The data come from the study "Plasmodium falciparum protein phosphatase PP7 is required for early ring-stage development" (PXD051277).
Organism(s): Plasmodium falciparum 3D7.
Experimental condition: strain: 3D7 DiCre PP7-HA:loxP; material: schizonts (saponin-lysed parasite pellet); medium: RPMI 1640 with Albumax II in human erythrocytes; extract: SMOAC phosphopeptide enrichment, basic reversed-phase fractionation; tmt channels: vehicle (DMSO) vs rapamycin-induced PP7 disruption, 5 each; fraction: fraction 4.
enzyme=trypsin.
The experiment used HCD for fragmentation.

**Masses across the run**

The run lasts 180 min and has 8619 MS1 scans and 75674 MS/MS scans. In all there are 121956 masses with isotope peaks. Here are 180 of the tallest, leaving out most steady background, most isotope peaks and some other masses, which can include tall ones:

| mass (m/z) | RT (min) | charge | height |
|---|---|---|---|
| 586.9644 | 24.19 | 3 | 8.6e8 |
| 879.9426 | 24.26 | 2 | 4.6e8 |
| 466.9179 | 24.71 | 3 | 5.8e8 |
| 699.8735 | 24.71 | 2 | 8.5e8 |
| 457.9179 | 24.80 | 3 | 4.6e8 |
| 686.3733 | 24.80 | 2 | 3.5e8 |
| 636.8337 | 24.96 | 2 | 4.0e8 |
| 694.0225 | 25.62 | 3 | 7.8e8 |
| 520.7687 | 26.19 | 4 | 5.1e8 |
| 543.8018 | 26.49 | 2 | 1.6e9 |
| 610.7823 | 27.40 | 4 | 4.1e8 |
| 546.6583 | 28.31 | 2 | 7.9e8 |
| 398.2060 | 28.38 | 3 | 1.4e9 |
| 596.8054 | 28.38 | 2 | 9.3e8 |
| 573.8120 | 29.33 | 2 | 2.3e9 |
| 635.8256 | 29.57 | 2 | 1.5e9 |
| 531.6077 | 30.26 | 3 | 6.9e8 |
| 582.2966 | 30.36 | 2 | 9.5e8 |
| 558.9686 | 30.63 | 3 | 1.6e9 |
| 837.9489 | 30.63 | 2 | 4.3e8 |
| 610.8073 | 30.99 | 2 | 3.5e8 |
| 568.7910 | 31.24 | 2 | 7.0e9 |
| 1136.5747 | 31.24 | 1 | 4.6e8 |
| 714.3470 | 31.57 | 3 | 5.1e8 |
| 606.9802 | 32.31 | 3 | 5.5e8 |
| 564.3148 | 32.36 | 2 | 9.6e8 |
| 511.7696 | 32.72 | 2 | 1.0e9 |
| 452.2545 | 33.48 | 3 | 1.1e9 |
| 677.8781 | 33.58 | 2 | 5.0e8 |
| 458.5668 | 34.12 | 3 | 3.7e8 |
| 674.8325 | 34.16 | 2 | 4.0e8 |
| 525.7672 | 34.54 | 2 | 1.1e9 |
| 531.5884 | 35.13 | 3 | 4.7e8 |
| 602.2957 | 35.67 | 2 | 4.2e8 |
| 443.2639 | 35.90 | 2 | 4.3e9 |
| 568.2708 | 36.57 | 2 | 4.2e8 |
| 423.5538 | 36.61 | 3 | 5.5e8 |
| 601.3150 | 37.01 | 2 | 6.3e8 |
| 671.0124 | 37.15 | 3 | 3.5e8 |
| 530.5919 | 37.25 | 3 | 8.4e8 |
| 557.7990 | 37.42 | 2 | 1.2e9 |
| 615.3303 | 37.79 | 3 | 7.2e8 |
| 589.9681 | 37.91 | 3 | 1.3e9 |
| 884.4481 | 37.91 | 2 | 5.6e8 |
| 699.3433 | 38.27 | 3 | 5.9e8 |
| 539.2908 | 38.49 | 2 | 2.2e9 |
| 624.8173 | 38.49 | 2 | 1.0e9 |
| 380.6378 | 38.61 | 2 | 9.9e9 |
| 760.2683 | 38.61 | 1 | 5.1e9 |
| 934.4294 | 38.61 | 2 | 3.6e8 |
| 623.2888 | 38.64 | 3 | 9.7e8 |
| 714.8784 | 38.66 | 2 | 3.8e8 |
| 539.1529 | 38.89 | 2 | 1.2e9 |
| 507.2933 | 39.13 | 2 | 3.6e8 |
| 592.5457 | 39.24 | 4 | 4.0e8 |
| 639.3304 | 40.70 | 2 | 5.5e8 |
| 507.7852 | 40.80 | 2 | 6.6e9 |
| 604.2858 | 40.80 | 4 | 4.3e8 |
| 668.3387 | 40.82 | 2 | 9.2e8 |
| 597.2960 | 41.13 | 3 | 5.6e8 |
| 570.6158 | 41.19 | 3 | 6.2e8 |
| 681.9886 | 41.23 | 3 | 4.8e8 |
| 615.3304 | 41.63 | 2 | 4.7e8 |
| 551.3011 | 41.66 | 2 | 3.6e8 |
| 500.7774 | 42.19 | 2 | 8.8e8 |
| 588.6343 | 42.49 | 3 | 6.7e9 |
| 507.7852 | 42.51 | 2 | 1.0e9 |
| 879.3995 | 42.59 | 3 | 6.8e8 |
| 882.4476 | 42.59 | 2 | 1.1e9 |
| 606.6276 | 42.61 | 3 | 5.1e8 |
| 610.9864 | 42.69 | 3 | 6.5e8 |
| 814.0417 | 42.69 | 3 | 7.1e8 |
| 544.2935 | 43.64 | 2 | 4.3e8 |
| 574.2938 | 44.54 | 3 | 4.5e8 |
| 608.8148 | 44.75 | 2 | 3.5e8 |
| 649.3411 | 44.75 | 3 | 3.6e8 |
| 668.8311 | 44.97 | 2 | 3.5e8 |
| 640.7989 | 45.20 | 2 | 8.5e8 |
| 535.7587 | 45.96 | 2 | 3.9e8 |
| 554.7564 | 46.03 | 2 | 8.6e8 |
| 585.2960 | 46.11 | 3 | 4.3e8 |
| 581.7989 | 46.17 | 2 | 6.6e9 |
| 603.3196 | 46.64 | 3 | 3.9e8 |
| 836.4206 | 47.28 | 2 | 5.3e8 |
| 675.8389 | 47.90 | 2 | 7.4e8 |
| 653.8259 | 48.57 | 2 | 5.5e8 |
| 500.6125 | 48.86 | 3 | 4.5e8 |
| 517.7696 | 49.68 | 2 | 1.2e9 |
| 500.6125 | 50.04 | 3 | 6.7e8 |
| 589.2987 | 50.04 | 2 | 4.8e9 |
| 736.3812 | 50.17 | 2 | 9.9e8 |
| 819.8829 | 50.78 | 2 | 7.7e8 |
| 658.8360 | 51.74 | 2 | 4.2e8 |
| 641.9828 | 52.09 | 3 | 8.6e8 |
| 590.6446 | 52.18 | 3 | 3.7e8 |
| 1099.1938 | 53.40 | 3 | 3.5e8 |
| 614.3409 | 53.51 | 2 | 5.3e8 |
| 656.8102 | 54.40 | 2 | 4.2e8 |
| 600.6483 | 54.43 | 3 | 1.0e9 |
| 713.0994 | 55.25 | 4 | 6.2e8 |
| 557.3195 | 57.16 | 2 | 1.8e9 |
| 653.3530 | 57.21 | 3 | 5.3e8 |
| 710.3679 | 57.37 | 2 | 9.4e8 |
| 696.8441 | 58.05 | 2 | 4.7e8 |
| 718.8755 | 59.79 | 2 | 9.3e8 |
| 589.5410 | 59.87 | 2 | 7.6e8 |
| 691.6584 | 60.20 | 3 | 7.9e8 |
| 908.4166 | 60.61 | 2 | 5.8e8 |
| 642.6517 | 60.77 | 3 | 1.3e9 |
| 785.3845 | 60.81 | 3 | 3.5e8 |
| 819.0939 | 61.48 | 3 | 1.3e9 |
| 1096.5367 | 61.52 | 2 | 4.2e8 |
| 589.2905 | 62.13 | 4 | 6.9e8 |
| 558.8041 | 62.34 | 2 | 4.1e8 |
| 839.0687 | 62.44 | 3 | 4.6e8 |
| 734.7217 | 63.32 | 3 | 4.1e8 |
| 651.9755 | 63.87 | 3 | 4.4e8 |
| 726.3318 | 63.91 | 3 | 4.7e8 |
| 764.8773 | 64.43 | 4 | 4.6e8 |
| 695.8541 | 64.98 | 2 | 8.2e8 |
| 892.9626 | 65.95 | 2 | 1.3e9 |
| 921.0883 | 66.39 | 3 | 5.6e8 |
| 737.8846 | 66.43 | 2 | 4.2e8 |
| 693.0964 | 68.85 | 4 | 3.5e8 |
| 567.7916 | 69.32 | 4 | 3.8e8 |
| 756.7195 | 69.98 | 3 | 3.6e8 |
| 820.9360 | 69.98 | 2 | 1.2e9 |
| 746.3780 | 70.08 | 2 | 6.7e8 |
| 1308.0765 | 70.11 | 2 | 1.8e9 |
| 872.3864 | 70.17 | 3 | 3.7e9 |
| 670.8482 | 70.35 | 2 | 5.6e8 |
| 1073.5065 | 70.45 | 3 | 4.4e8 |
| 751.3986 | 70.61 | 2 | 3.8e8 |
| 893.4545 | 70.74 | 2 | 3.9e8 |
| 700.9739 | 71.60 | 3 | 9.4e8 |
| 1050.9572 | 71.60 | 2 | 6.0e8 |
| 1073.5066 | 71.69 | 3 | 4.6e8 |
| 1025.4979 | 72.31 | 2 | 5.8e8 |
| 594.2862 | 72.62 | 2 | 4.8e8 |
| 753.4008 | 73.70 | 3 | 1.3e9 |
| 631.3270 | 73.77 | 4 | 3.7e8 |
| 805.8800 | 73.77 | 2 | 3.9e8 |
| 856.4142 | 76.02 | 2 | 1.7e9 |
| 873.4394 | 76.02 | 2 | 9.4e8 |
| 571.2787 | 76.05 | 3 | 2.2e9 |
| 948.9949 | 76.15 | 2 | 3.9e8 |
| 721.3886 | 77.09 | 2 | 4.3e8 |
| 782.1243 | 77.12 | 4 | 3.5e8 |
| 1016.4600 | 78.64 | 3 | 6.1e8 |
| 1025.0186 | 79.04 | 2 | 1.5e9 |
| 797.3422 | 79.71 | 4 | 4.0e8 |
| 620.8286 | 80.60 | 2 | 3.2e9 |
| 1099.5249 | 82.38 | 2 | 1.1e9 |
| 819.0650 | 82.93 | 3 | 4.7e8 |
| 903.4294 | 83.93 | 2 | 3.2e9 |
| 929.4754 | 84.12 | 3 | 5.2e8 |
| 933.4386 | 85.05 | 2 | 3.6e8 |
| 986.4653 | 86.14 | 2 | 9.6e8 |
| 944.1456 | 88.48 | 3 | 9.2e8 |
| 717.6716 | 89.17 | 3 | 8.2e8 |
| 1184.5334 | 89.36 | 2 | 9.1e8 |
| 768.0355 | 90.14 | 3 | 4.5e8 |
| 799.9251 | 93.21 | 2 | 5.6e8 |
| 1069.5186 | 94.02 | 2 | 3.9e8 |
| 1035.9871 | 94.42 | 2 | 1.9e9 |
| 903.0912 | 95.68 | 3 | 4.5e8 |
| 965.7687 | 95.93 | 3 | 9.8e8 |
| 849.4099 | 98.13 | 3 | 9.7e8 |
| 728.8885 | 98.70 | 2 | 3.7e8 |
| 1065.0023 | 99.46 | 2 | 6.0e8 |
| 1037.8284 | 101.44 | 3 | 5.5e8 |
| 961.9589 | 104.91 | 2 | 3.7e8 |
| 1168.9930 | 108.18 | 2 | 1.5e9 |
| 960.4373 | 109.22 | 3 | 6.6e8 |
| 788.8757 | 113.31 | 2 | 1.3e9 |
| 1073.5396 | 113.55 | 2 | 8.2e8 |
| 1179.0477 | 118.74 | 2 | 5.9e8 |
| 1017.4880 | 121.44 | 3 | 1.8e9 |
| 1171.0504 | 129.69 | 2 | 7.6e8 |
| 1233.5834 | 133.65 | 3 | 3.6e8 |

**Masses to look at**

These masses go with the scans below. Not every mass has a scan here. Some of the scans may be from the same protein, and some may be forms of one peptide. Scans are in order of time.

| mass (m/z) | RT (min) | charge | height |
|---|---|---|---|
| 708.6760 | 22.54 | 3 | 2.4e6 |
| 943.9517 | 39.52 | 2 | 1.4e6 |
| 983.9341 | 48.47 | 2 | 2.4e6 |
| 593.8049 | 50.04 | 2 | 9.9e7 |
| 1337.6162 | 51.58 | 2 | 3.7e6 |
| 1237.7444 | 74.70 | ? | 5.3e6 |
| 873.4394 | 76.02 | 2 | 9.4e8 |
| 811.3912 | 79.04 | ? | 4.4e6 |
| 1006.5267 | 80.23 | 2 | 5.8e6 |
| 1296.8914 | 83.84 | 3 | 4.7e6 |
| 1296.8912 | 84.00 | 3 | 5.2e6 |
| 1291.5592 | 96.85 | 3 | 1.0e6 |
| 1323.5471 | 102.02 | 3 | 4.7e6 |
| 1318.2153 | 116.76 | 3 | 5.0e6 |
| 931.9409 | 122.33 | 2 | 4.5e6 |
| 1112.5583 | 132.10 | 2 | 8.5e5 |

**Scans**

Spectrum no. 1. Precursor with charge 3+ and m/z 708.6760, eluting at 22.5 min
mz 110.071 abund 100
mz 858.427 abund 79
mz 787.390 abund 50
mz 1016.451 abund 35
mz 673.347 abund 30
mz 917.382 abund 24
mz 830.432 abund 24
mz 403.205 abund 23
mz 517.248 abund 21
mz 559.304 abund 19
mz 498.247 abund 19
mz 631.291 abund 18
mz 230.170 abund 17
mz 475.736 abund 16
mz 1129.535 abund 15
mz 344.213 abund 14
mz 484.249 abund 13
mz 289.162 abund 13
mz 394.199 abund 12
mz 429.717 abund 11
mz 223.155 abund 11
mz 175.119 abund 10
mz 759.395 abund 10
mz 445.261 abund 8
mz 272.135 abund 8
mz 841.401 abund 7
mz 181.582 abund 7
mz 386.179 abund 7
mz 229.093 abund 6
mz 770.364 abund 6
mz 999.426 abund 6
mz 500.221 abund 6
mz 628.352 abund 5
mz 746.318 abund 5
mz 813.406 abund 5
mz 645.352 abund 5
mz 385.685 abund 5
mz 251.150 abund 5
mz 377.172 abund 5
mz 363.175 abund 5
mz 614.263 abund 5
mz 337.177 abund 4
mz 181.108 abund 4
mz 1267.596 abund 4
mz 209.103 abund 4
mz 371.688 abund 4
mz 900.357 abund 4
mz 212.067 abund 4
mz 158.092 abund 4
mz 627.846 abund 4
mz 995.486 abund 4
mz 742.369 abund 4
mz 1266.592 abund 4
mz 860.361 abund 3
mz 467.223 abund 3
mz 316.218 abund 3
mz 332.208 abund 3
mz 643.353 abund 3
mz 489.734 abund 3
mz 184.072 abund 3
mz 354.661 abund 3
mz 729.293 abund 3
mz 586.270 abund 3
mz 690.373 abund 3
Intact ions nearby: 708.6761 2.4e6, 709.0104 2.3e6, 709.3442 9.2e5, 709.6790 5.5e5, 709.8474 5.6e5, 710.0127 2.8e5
Fragment ions: 110.071 imm(H) | 858.427 b6 | 787.390 b5 | 1016.451 y9 | 673.347 b4 | 917.382 y8 | 830.432 a6 | 403.205 y3 | 517.248 y4 | 559.304 b3 | 498.247 b7 2+ | 631.291 y5 | 230.170 cleaved tag | 1129.535 y10 | 344.213 b1 | 289.162 y2 | 223.155 HI-CO internal | 175.119 y1 | 759.395 a5 | 445.261 b2 | 272.135 y2-NH3 | 841.401 b6-NH3 | 386.179 y3-NH3 | 229.093 NN internal | 770.364 b5-NH3 | 999.426 y9-NH3 | 500.221 y4-NH3 | 746.318 y6 | 645.352 a4 | 251.150 HI internal | 614.263 y5-NH3 | 181.108 AH-CO internal | 1267.596 y11 M+1 | 209.103 AH internal | 900.357 y8-NH3 | 158.092 y1-NH3 | 995.486 b7 | 1266.592 y11 | 860.361 y7 | 316.218 a1 | 489.734 b7-NH3 2+ | 729.293 y6-NH3
Interpretation: [+229.1629]-NTNNNAHIVGNN[+0.9840]NNNNR - 98%

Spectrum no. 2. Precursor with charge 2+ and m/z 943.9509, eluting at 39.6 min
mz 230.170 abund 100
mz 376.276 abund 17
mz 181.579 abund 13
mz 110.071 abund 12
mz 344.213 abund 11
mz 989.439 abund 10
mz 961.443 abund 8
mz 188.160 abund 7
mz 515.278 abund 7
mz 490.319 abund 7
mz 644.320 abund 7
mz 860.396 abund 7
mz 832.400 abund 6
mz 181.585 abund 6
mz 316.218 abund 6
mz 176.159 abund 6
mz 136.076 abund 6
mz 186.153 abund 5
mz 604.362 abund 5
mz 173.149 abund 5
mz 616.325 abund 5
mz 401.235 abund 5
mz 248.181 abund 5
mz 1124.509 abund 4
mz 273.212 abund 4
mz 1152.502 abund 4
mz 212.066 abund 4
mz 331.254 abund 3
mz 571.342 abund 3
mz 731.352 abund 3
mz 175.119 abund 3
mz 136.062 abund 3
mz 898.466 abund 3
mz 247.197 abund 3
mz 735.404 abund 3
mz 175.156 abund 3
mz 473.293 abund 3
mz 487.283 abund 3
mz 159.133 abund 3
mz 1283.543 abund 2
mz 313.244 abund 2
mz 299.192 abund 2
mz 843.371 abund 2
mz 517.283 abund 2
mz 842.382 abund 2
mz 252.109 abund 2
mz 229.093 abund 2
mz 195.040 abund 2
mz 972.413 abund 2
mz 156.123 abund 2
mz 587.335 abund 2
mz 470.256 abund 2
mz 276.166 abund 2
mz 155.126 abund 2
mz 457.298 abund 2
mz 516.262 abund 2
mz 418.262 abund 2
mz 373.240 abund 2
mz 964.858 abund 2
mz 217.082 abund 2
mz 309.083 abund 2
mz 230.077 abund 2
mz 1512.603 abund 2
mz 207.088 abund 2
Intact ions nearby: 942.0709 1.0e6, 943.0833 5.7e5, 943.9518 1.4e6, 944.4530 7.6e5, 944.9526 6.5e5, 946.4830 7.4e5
Fragment ions: 230.170 cleaved tag | 376.276 y1 | 344.213 b1 | 989.439 b7 | 961.443 a7 | 515.278 b3 | 490.319 y2 | 644.320 b4 | 860.396 b6 | 832.400 a6 | 316.218 a1 | 136.076 imm(Y) | 604.362 y3 | 616.325 a4 | 401.235 b2 | 1124.509 a8 | 1152.502 b8 | 731.352 b5 | 898.466 y5 | 735.404 y4 | 473.293 y2-NH3 | 487.283 a3 | 1283.543 b9 | 843.371 b6-NH3 | 842.382 b6-H2O | 972.413 b7-NH3 | 587.335 y3-NH3 | 373.240 a2
Interpretation: [+229.1629]-NGNESEEYMNNK[+229.1629] - 99%

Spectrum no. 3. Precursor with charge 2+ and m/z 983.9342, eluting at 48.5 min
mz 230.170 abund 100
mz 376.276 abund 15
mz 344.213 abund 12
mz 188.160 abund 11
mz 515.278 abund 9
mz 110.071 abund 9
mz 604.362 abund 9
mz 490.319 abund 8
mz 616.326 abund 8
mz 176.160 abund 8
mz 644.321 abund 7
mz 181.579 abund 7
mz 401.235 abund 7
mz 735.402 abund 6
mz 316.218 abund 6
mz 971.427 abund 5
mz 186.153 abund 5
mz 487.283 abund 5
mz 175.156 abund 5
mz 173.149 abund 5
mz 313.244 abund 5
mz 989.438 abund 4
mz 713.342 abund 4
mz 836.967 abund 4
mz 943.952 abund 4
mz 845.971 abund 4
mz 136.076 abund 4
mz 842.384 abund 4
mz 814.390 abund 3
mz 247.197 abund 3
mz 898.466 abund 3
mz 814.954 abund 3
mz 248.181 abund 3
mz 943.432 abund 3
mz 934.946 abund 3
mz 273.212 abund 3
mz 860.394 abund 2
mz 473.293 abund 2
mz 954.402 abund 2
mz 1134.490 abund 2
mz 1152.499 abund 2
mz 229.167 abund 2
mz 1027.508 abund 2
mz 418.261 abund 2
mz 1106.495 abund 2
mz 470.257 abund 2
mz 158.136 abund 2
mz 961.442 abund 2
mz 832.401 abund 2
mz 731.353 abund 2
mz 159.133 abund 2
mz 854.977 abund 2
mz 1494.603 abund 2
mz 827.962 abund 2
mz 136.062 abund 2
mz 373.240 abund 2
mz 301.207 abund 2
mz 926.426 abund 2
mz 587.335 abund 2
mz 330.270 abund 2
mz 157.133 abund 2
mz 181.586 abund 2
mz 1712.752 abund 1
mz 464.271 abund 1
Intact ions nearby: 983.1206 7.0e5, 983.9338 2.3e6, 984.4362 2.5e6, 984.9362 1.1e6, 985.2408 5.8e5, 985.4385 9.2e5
Compared with scan 2, the neutral mass is about 79.97 Da heavier. Recurring here: that scan's b2, b3, b4, y1, y2, y3, y4 and y5.
Fragment ions: 230.170 cleaved tag | 376.276 y1 | 344.213 b1 | 515.278 b3 | 604.362 y3 | 490.319 y2 | 616.326 a4 | 644.321 b4 | 401.235 b2 | 735.402 y4 | 316.218 a1 | 971.427 b7-H3PO4 | 487.283 a3 | 713.342 b5-H3PO4 | 136.076 imm(Y) | 842.384 b6-H3PO4 | 898.466 y5 | 934.946 precursor-H3PO4 2+ | 473.293 y2-NH3 | 1134.490 b8-H3PO4 | 1027.508 y6 | 373.240 a2 | 587.335 y3-NH3
Interpretation: [+229.1629]-NGNES[+79.9663]EEYMNNK[+229.1629] - 95% / [+229.1629]-NGNESEEY[+79.9663]MNNK[+229.1629] - 5%
The site of the modification is ambiguous.

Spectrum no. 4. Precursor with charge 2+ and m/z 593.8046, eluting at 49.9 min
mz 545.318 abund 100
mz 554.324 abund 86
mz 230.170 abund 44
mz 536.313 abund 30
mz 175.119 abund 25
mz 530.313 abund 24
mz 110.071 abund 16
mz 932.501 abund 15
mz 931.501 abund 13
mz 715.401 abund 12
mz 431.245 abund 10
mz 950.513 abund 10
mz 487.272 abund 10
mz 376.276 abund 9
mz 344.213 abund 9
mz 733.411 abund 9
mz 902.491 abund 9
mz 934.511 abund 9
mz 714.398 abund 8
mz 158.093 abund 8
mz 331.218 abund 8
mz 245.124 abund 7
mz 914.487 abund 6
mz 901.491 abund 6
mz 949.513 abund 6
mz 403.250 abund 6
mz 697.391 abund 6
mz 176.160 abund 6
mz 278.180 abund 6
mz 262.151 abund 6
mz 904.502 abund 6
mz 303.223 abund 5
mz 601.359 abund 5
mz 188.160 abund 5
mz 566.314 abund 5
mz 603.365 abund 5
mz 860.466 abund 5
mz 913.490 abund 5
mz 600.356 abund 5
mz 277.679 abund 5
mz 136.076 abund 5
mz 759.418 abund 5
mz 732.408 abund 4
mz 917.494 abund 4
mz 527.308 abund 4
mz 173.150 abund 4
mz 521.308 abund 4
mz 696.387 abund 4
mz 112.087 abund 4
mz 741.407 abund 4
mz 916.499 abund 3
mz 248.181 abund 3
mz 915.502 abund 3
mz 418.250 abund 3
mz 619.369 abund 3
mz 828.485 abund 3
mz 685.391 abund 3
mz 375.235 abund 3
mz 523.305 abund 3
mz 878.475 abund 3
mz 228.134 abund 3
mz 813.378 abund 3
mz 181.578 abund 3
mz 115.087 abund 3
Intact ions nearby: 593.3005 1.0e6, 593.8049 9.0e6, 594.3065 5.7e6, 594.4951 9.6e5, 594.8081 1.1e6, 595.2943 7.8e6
Fragment ions: 230.170 cleaved tag | 175.119 y1 | 487.272 b3-H3PO4 | 714.398 b5-H3PO4 | 158.093 y1-NH3 | 331.218 b1 | 245.124 y2-NH3 | 262.151 y2 | 303.223 a1 | 600.356 b4-H3PO4 | 112.087 imm(R-NH3) | 418.250 b2 | 375.235 y3
Interpretation: [+229.1629]-TSS[+79.9663]LNLSR - 85% / something else - 15%

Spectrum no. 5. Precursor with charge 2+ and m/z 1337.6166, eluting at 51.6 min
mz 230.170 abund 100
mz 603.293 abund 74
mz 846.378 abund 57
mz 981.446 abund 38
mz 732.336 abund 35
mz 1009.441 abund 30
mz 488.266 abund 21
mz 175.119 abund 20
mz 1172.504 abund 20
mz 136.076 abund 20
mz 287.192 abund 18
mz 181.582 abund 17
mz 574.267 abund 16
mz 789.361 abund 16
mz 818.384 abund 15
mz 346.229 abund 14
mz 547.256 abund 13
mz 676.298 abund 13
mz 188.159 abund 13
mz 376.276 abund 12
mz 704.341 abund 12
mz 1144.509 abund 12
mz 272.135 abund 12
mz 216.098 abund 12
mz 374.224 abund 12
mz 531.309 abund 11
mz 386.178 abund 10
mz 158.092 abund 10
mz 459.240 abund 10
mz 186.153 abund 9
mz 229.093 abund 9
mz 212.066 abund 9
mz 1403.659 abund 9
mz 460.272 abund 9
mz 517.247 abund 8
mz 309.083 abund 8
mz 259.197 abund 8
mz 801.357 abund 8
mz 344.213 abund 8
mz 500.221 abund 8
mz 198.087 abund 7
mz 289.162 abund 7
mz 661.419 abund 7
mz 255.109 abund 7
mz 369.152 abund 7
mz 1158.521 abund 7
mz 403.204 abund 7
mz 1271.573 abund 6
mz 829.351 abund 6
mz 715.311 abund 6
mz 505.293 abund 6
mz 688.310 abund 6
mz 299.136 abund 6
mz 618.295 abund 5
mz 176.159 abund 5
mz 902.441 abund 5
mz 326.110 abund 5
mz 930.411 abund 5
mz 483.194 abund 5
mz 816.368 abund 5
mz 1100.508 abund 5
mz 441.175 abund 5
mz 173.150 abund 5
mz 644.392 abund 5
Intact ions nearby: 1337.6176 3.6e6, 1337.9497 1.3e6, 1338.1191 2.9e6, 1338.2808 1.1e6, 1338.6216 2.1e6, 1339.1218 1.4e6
Fragment ions: 230.170 cleaved tag | 603.293 b4 | 846.378 b6 | 981.446 a7 | 732.336 b5 | 1009.441 b7 | 488.266 b3 | 175.119 y1 | 1172.504 b8 | 136.076 imm(Y) | 287.192 b1 | 789.361 y7 | 818.384 a6 | 346.229 a2 | 704.341 a5 | 1144.509 a8 | 272.135 y2-NH3 | 216.098 TN internal | 374.224 b2 | 386.178 y3-NH3 | 158.092 y1-NH3 | 229.093 NN internal | 1403.659 y13 | 460.272 a3 | 517.247 y4 | 259.197 a1 | 500.221 y4-NH3 | 198.087 TN-H2O internal | 289.162 y2 | 403.204 y3 | 1271.573 b9 | 829.351 b6-NH3 | 715.311 b5-NH3 | 618.295 y5 | 902.441 y8 | 1100.508 y10-NH3 | 441.175 NYY internal
Interpretation: [+229.1629]-GSNDENYYVGQTNTIGNTNNNR - 98%

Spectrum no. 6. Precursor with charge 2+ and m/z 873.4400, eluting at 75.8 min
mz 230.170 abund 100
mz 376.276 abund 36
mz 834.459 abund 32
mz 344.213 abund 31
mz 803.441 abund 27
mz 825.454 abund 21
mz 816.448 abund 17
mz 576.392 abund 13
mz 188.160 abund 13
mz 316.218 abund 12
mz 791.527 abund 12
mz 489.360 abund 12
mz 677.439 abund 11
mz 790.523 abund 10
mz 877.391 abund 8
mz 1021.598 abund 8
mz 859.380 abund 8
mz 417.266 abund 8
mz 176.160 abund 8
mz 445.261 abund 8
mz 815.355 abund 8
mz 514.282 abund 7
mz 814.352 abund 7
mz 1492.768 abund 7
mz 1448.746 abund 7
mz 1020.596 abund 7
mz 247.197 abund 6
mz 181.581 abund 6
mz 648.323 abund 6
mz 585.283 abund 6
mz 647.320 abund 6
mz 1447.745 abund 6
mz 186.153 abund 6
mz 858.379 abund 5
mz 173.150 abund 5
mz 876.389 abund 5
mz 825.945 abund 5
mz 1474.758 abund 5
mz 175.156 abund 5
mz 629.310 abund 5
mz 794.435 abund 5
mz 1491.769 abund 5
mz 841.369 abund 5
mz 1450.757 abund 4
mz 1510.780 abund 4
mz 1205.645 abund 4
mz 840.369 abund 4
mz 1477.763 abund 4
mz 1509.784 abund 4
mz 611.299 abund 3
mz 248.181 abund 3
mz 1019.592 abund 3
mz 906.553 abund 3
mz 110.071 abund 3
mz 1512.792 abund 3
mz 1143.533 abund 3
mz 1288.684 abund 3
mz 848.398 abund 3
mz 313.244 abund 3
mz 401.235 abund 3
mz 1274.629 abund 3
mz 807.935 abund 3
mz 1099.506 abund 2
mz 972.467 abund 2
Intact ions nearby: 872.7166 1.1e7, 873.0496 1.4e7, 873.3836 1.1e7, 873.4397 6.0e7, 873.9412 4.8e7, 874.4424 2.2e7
Fragment ions: 230.170 cleaved tag | 376.276 y1 | 344.213 b1 | 576.392 y3 | 316.218 a1 | 489.360 y2 | 677.439 y4 | 790.523 y5 | 417.266 a2 | 445.261 b2 | 514.282 b3-H3PO4 | 858.379 b6-H3PO4 | 629.310 b4-H3PO4 | 1019.592 y7
Interpretation: [+229.1629]-NTS[+79.9663]DNDLTSLK[+229.1629] - 98%

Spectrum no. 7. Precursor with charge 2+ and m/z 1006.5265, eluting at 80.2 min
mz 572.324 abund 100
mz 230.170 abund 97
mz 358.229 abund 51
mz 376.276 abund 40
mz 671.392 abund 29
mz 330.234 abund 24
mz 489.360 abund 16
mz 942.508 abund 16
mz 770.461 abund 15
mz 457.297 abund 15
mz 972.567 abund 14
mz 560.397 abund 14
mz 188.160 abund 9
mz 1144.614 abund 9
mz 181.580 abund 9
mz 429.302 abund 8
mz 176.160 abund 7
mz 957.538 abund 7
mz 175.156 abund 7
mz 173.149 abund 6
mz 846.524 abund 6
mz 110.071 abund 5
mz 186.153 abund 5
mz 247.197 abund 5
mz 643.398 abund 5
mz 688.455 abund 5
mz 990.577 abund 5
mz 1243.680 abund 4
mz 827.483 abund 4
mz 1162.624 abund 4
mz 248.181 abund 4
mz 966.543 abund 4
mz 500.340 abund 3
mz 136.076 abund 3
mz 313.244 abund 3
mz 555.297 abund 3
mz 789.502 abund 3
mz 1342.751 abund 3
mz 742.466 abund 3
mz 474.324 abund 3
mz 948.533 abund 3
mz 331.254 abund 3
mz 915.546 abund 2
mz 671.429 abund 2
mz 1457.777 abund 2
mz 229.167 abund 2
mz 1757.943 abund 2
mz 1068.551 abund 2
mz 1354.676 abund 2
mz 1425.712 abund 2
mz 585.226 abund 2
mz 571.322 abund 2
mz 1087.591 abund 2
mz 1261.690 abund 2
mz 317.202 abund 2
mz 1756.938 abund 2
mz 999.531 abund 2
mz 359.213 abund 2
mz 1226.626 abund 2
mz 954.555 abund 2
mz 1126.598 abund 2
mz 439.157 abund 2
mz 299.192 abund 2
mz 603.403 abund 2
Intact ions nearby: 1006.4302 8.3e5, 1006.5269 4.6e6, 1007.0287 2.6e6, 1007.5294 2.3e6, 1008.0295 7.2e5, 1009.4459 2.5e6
Fragment ions: 572.324 b3 | 230.170 cleaved tag | 358.229 b1 | 376.276 y1 | 671.392 b4 | 330.234 a1 | 489.360 y2 | 942.508 b7 | 770.461 b5 | 457.297 b2 | 972.567 y8-H3PO4 | 560.397 y3 | 1144.614 y10-H3PO4 | 429.302 a2 | 957.538 precursor-H3PO4 2+ | 846.524 y6 | 643.398 a4 | 688.455 y4 | 1243.680 y11-H3PO4 | 827.483 b6 | 555.297 b3-NH3 | 789.502 y5 | 1342.751 y12-H3PO4 | 742.466 a5 | 915.546 y7-H3PO4 | 671.429 y4-NH3 | 1457.777 y13-H3PO4 | 1068.551 b9-H3PO4 | 1354.676 b12-H3PO4 | 1425.712 b13-H3PO4 | 1087.591 y9-H3PO4 | 999.531 b8 | 1226.626 b11-H3PO4
Interpretation: [+229.1629]-QVDVVGDGS[+79.9663]GTQALK[+229.1629] - 99%

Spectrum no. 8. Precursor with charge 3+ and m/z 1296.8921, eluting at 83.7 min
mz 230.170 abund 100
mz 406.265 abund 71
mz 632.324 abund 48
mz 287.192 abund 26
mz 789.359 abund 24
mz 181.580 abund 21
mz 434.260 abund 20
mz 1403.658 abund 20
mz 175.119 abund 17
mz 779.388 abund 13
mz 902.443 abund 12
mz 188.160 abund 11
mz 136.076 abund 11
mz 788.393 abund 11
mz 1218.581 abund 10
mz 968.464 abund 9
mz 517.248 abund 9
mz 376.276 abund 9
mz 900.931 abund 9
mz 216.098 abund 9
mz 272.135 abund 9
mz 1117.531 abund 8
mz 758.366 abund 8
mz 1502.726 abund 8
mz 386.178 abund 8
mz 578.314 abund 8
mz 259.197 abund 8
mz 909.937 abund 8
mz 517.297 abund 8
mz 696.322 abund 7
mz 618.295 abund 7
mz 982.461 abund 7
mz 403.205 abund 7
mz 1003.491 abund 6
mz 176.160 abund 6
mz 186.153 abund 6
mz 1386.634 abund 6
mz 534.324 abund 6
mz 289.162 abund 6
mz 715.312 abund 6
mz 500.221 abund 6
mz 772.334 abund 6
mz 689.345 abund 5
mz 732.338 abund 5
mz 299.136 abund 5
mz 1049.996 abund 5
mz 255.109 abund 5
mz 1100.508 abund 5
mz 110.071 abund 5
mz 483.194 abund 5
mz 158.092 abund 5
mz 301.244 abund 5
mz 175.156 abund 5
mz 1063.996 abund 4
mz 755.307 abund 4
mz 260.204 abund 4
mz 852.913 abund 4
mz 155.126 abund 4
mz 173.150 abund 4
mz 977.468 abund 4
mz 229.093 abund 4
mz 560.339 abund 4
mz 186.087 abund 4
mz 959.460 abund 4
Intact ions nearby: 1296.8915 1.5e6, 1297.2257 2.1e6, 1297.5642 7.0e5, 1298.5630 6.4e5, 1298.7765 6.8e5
Fragment ions: 230.170 cleaved tag | 406.265 a2 | 632.324 b4-CH4SO | 287.192 b1 | 789.359 y7 | 434.260 b2 | 1403.658 y13 | 175.119 y1 | 902.443 y8 | 136.076 imm(Y) | 1218.581 y11 | 517.248 y4 | 216.098 TN internal | 272.135 y2-NH3 | 1117.531 y10 | 1502.726 y14 | 386.178 y3-NH3 | 259.197 a1 | 517.297 b3-CH4SO | 696.322 b4 | 618.295 y5 | 403.205 y3 | 1003.491 y9 | 1386.634 y13-NH3 | 289.162 y2 | 715.312 y6-NH3 | 500.221 y4-NH3 | 772.334 y7-NH3 | 689.345 b5-CH4SO | 732.338 y6 | 1100.508 y10-NH3 | 158.092 y1-NH3 | 229.093 NN internal | 186.087 GQ internal
Interpretation: [+229.1629]-GFM[+15.9949]DGS[+79.9663]SK[+229.1629]GS[+79.9663]NDENYYVGQTNTIGNTNNNR - 25% / [+229.1629]-GFM[+15.9949]DGS[+79.9663]S[+79.9663]K[+229.1629]GSNDENYYVGQTNTIGNTNNNR - 20% / [+229.1629]-GFM[+15.9949]DGSS[+79.9663]K[+229.1629]GS[+79.9663]NDENYYVGQTNTIGNTNNNR - 15% / [+229.1629]-GFM[+15.9949]DGS[+79.9663]SK[+229.1629]GSNDENY[+79.9663]YVGQTNTIGNTNNNR - 10% / something else - 30%
The site of the modification is ambiguous.

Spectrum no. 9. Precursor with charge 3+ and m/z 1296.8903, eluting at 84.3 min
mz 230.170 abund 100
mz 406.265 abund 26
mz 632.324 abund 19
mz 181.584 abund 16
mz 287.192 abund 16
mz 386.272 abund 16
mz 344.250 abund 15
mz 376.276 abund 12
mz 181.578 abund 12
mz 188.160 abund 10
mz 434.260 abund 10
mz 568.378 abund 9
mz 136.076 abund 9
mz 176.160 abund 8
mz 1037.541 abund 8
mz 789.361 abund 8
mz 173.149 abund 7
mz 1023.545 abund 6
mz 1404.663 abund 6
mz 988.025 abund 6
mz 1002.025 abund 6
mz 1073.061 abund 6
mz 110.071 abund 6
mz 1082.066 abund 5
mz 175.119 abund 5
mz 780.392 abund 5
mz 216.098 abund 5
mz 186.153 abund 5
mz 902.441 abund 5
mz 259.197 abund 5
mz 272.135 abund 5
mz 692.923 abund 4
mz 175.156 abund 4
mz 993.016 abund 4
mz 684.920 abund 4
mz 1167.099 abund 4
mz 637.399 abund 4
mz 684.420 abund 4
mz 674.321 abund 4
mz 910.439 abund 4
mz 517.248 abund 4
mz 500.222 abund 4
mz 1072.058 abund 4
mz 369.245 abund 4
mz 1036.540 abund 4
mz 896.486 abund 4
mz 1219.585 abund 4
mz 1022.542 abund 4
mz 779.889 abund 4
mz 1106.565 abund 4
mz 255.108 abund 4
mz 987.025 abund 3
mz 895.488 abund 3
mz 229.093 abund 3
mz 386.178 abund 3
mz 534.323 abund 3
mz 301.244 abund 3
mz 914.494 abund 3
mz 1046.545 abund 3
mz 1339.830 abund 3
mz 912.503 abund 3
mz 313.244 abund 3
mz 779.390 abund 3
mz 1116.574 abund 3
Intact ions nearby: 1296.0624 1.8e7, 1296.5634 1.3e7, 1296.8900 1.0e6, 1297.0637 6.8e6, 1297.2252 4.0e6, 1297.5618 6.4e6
Fragment ions: no assignments
Interpretation: none found

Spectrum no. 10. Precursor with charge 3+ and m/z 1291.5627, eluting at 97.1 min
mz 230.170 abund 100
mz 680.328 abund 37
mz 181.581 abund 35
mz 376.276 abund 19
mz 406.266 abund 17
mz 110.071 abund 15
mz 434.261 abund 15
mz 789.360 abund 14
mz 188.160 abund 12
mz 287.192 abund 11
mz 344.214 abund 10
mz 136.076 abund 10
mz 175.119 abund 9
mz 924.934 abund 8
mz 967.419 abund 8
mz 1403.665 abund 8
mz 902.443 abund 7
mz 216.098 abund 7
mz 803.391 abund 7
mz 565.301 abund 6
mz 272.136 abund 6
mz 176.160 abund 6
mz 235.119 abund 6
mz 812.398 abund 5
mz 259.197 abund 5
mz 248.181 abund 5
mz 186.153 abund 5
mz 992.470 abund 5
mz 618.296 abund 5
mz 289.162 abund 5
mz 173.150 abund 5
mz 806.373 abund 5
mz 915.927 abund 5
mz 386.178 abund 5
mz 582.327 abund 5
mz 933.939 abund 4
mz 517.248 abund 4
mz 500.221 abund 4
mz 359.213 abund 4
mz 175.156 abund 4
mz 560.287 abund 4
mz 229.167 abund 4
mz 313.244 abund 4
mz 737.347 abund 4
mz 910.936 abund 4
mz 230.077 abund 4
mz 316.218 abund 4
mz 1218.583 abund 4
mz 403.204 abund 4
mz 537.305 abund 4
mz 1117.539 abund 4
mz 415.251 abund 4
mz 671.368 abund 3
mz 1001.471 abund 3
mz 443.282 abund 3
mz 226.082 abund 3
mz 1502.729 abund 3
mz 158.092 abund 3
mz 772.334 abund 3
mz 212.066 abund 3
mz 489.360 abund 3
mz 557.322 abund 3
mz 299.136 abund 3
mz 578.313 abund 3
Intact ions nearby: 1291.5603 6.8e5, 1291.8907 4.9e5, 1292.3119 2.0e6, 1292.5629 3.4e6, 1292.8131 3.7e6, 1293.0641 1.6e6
Fragment ions: 230.170 cleaved tag | 680.328 b4 | 406.266 a2 | 434.261 b2 | 789.360 y7 | 287.192 b1 | 136.076 imm(Y) | 175.119 y1 | 1403.665 y13 | 902.443 y8 | 565.301 b3 | 272.136 y2-NH3 | 812.398 b12-H3PO4 2+ | 259.197 a1 | 618.296 y5 | 289.162 y2 | 806.373 b6-H3PO4 | 386.178 y3-NH3 | 933.939 b14-H3PO4 2+ | 517.248 y4 | 500.221 y4-NH3 | 737.347 b5 | 1218.583 y11 | 403.204 y3 | 537.305 a3 | 1117.539 y10 | 1502.729 y14 | 158.092 y1-NH3 | 772.334 y7-NH3
Interpretation: [+229.1629]-GFMDGS[+79.9663]SK[+229.1629]GSNDENY[+79.9663]YVGQTNTIGNTNNNR - 25% / [+229.1629]-GFMDGS[+79.9663]SK[+229.1629]GSNDENYY[+79.9663]VGQTNTIGNTNNNR - 20% / [+229.1629]-GFMDGSSK[+229.1629]GS[+79.9663]NDENY[+79.9663]YVGQTNTIGNTNNNR - 15% / [+229.1629]-GFMDGSS[+79.9663]K[+229.1629]GSNDENY[+79.9663]YVGQTNTIGNTNNNR - 10% / something else - 30%
The site of the modification is ambiguous.

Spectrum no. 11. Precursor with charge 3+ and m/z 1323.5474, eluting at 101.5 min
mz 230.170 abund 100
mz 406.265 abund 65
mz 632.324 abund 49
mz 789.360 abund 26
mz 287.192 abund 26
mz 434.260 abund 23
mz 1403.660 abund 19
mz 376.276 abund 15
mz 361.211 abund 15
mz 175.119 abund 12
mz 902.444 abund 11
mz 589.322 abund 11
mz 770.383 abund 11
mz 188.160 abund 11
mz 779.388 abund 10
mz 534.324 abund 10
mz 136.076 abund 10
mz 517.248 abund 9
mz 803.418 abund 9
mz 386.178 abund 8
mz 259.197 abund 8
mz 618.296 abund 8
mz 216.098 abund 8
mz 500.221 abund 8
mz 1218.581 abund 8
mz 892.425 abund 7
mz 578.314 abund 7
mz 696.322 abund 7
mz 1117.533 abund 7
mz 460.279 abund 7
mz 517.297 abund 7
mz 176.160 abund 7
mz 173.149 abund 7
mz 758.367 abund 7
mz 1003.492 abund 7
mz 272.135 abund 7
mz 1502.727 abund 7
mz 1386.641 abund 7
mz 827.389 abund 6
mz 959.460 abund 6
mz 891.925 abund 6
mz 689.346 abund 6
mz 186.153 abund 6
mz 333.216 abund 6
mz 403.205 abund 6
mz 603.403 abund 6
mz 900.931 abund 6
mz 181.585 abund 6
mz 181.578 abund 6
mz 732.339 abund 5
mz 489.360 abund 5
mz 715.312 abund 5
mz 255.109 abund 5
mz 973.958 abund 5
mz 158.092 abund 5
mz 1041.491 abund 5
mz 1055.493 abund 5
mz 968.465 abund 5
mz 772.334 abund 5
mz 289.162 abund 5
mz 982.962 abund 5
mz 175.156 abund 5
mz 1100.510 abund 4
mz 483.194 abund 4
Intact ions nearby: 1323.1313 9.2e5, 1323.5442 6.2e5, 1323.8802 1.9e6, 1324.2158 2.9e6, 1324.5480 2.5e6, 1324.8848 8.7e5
Fragment ions: 230.170 cleaved tag | 406.265 a2 | 632.324 b4-CH4SO | 789.360 y7 | 287.192 b1 | 434.260 b2 | 1403.660 y13 | 175.119 y1 | 902.444 y8 | 136.076 imm(Y) | 517.248 y4 | 386.178 y3-NH3 | 259.197 a1 | 618.296 y5 | 216.098 TN internal | 500.221 y4-NH3 | 1218.581 y11 | 696.322 b4 | 1117.533 y10 | 517.297 b3-CH4SO | 1003.492 y9 | 272.135 y2-NH3 | 1502.727 y14 | 1386.641 y13-NH3 | 689.346 b5-CH4SO | 403.205 y3 | 732.339 y6 | 715.312 y6-NH3 | 158.092 y1-NH3 | 772.334 y7-NH3 | 289.162 y2 | 1100.510 y10-NH3
Interpretation: [+229.1629]-GFM[+15.9949]DGS[+79.9663]S[+79.9663]K[+229.1629]GS[+79.9663]NDENYYVGQTNTIGNTNNNR - 30% / [+229.1629]-GFM[+15.9949]DGS[+79.9663]SK[+229.1629]GS[+79.9663]NDENY[+79.9663]YVGQTNTIGNTNNNR - 15% / [+229.1629]-GFM[+15.9949]DGS[+79.9663]S[+79.9663]K[+229.1629]GSNDENY[+79.9663]YVGQTNTIGNTNNNR - 10% / [+229.1629]-GFM[+15.9949]DGSS[+79.9663]K[+229.1629]GS[+79.9663]NDENY[+79.9663]YVGQTNTIGNTNNNR - 10% / something else - 35%
The site of the modification is ambiguous.

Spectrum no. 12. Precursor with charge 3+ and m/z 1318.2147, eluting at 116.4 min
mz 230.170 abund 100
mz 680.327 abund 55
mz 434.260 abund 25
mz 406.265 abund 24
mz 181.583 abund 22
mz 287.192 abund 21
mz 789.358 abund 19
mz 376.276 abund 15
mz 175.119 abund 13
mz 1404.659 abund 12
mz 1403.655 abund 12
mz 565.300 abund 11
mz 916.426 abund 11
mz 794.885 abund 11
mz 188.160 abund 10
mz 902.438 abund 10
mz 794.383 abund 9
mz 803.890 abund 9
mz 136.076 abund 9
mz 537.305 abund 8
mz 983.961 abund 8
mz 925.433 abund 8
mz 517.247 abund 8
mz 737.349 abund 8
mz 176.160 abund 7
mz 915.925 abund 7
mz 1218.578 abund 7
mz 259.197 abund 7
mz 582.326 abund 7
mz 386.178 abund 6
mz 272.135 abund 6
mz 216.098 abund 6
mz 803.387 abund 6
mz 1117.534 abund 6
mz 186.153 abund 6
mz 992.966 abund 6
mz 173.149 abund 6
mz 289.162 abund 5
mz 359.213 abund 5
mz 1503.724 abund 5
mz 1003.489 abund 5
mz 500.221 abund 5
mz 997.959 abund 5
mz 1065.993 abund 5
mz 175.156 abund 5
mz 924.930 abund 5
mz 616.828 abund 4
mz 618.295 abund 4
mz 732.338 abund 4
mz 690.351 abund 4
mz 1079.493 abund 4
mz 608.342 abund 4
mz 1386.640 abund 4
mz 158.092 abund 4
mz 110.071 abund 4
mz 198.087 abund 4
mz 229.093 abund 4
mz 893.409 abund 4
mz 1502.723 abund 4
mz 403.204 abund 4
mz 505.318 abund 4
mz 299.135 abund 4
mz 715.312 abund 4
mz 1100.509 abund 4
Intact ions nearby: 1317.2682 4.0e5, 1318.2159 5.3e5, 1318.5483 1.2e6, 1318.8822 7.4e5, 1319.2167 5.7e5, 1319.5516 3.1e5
Fragment ions: 230.170 cleaved tag | 680.327 b4 | 434.260 b2 | 406.265 a2 | 287.192 b1 | 789.358 y7 | 175.119 y1 | 1404.659 y13 M+1 | 1403.655 y13 | 565.300 b3 | 902.438 y8 | 136.076 imm(Y) | 537.305 a3 | 517.247 y4 | 737.349 b5 | 1218.578 y11 | 259.197 a1 | 386.178 y3-NH3 | 272.135 y2-NH3 | 216.098 TN internal | 1117.534 y10 | 289.162 y2 | 1503.724 y14 M+1 | 1003.489 y9 | 500.221 y4-NH3 | 618.295 y5 | 732.338 y6 | 1386.640 y13-NH3 | 158.092 y1-NH3 | 198.087 TN-H2O internal | 229.093 NN internal | 893.409 b7-H3PO4 | 1502.723 y14 | 403.204 y3 | 715.312 y6-NH3 | 1100.509 y10-NH3
Interpretation: [+229.1629]-GFMDGS[+79.9663]SK[+229.1629]GS[+79.9663]NDENY[+79.9663]YVGQTNTIGNTNNNR - 25% / [+229.1629]-GFMDGSS[+79.9663]K[+229.1629]GS[+79.9663]NDENY[+79.9663]YVGQTNTIGNTNNNR - 20% / [+229.1629]-GFMDGS[+79.9663]SK[+229.1629]GS[+79.9663]NDENYY[+79.9663]VGQTNTIGNTNNNR - 10% / [+229.1629]-GFMDGSS[+79.9663]K[+229.1629]GS[+79.9663]NDENYY[+79.9663]VGQTNTIGNTNNNR - 10% / something else - 35%
The site of the modification is ambiguous.

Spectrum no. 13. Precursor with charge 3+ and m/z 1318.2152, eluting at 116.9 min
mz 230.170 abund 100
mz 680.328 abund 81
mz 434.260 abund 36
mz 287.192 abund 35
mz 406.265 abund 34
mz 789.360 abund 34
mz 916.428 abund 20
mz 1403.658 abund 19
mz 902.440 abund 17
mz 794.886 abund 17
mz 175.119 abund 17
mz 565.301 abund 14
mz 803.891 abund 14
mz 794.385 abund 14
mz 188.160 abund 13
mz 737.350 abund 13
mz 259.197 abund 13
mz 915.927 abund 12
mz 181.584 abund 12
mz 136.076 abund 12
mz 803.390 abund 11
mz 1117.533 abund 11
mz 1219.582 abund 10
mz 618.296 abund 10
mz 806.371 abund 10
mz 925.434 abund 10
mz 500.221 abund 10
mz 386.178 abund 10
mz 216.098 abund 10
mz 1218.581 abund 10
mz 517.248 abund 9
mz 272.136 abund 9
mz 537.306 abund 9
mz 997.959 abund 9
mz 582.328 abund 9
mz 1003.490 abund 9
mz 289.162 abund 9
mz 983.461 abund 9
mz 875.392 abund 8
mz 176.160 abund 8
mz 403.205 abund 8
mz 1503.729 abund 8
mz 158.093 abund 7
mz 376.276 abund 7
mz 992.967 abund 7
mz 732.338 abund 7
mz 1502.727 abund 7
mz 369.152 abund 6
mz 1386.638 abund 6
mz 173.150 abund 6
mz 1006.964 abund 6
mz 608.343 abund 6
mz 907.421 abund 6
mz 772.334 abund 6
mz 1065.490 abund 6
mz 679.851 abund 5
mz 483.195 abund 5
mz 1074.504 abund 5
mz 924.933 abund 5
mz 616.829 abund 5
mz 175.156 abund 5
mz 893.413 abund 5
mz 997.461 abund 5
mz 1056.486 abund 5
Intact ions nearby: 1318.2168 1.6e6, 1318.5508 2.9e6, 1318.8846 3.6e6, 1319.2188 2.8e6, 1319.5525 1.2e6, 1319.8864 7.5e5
Fragment ions: 230.170 cleaved tag | 680.328 b4 | 434.260 b2 | 287.192 b1 | 406.265 a2 | 789.360 y7 | 1403.658 y13 | 902.440 y8 | 175.119 y1 | 565.301 b3 | 737.350 b5 | 259.197 a1 | 136.076 imm(Y) | 1117.533 y10 | 1219.582 y11 M+1 | 618.296 y5 | 806.371 b6-H3PO4 | 500.221 y4-NH3 | 386.178 y3-NH3 | 216.098 TN internal | 1218.581 y11 | 517.248 y4 | 272.136 y2-NH3 | 537.306 a3 | 1003.490 y9 | 289.162 y2 | 403.205 y3 | 1503.729 y14 M+1 | 158.093 y1-NH3 | 732.338 y6 | 1502.727 y14 | 1386.638 y13-NH3 | 772.334 y7-NH3
Interpretation: [+229.1629]-GFMDGS[+79.9663]SK[+229.1629]GS[+79.9663]NDENY[+79.9663]YVGQTNTIGNTNNNR - 20% / [+229.1629]-GFMDGS[+79.9663]S[+79.9663]K[+229.1629]GS[+79.9663]NDENYYVGQTNTIGNTNNNR - 20% / [+229.1629]-GFMDGSS[+79.9663]K[+229.1629]GS[+79.9663]NDENY[+79.9663]YVGQTNTIGNTNNNR - 15% / [+229.1629]-GFMDGS[+79.9663]SK[+229.1629]GS[+79.9663]NDENYY[+79.9663]VGQTNTIGNTNNNR - 10% / something else - 35%
The site of the modification is ambiguous.

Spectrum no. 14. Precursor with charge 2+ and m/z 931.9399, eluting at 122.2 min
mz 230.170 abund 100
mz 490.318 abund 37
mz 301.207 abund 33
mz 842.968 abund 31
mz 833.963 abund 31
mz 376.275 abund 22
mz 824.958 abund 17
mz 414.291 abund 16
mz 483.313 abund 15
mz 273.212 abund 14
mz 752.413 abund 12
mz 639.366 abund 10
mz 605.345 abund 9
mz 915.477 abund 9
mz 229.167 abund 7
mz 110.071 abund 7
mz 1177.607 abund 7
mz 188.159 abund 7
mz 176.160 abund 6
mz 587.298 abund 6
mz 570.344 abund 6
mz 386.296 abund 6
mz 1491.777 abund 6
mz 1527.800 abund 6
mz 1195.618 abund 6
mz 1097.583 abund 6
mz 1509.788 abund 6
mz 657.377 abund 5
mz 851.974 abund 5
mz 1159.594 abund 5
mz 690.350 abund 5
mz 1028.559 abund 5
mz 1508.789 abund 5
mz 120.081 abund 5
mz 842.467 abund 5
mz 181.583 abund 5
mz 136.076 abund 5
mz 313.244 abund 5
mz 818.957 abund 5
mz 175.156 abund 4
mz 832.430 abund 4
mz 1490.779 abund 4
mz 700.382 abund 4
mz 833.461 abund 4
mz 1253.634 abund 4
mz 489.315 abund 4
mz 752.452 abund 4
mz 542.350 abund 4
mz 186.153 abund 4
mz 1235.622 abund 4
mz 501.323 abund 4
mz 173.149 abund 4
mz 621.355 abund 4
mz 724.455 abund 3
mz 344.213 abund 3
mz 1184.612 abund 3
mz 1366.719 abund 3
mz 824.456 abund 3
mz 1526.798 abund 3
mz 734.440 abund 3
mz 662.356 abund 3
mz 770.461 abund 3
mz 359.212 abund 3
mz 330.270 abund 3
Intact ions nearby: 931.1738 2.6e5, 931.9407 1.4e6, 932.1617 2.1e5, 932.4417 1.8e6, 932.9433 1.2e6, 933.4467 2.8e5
Fragment ions: 230.170 cleaved tag | 490.318 y2 | 301.207 b1 | 376.275 y1 | 414.291 b2 | 483.313 b3-H3PO4 | 273.212 a1 | 752.413 y4 | 605.345 y3 | 915.477 y5 | 570.344 b4-H3PO4 | 386.296 a2 | 1097.583 y7-H3PO4 | 1028.559 y6 | 120.081 imm(F) | 136.076 imm(Y) | 1184.612 y8-H3PO4
Interpretation: [+229.1629]-ALS[+79.9663]SS[+79.9663]LYFDNK[+229.1629] - 60% / [+229.1629]-ALSS[+79.9663]S[+79.9663]LYFDNK[+229.1629] - 35%
The site of the modification is ambiguous.

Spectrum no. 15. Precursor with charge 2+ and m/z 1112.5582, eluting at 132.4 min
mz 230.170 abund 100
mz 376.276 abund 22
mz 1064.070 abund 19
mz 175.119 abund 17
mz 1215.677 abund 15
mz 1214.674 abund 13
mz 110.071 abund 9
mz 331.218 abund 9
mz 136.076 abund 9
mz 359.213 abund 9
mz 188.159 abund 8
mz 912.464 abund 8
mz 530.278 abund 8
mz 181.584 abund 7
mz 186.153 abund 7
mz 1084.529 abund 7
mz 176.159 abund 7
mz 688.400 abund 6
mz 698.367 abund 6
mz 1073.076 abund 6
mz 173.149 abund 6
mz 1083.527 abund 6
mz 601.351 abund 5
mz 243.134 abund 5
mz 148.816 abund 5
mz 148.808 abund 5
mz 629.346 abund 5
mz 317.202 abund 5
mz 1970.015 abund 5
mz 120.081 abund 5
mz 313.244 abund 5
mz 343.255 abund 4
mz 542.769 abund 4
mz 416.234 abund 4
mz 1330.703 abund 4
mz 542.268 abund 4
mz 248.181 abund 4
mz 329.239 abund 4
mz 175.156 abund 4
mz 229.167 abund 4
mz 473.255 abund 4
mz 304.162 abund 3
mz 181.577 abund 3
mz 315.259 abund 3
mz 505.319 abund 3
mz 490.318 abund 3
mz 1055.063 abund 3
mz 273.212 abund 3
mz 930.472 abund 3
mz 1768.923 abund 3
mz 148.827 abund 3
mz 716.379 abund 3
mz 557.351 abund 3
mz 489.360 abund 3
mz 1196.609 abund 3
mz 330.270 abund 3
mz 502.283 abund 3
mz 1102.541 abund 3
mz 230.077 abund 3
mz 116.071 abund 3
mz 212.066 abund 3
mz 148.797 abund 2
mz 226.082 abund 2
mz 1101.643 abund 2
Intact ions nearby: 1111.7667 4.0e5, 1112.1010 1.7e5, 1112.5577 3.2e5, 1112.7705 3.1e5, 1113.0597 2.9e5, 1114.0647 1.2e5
Fragment ions: 230.170 cleaved tag | 175.119 y1 | 1215.677 y12 M+1 | 1214.674 y12 | 331.218 a1 | 359.213 b1 | 912.464 b8-H3PO4 | 530.278 b4 | 1084.529 b11-H3PO4 M+1 | 688.400 y6 | 698.367 b6-H3PO4 | 1083.527 b11-H3PO4 | 601.351 a5 | 629.346 b5 | 416.234 b2 | 473.255 b3 | 304.162 y2 | 1196.609 b12-H3PO4 | 502.283 a4 | 230.077 DGG internal
Interpretation: [+229.1629]-EGGGVS[+79.9663]VDGGGLLESALIER - 99%

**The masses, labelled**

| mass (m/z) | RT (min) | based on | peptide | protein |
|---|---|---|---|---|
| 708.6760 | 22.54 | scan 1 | [+229.1629]-NTNNNAHIVGNN[+0.9840]NNNNR | PFD0985w |
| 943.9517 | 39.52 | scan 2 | [+229.1629]-NGNESEEYMNNK[+229.1629] | PFD0985w |
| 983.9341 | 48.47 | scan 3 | [+229.1629]-NGNES[+79.9663]EEYMNNK[+229.1629] (site uncertain) | PFD0985w |
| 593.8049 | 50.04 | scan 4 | [+229.1629]-TSS[+79.9663]LNLSR | PFD0985w |
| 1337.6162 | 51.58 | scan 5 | [+229.1629]-GSNDENYYVGQTNTIGNTNNNR | PFD0985w |
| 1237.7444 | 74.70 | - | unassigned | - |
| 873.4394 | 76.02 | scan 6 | [+229.1629]-NTS[+79.9663]DNDLTSLK[+229.1629] | PFD0985w |
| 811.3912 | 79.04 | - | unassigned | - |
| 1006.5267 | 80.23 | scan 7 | [+229.1629]-QVDVVGDGS[+79.9663]GTQALK[+229.1629] | PFD0985w |
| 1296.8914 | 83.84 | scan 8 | [+229.1629]-GFM[+15.9949]DGS[+79.9663]SK[+229.1629]GS[+79.9663]NDENYYVGQTNTIGNTNNNR (only a guess) | PFD0985w, if the peptide is right |
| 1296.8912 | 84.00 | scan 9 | unassigned | - |
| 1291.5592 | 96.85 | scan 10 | [+229.1629]-GFMDGS[+79.9663]SK[+229.1629]GSNDENY[+79.9663]YVGQTNTIGNTNNNR (only a guess) | PFD0985w, if the peptide is right |
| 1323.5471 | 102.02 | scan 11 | [+229.1629]-GFM[+15.9949]DGS[+79.9663]S[+79.9663]K[+229.1629]GS[+79.9663]NDENYYVGQTNTIGNTNNNR (only a guess) | PFD0985w, if the peptide is right |
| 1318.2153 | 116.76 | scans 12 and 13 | [+229.1629]-GFMDGS[+79.9663]SK[+229.1629]GS[+79.9663]NDENY[+79.9663]YVGQTNTIGNTNNNR (only a guess) | PFD0985w, if the peptide is right |
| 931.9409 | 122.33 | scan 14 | [+229.1629]-ALS[+79.9663]SS[+79.9663]LYFDNK[+229.1629] (site uncertain) | PFD0985w |
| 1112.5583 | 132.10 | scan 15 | [+229.1629]-EGGGVS[+79.9663]VDGGGLLESALIER | PFD0985w |

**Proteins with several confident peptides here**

- Scans 1, 2, 3, 4, 5, 6, 7, 14 and 15: 8 peptides of AP2/ERF domain-containing protein PFD0985w (PFD0985w, Q8I1N6). These scans cover residues 1872-1882, 2058-2065, 2135-2156, 2190-2209, 2319-2333, 2788-2804, 2919-2930 and 3161-3171 of its 3473 residues. Scans 8, 10, 11, 12 and 13 may belong here too.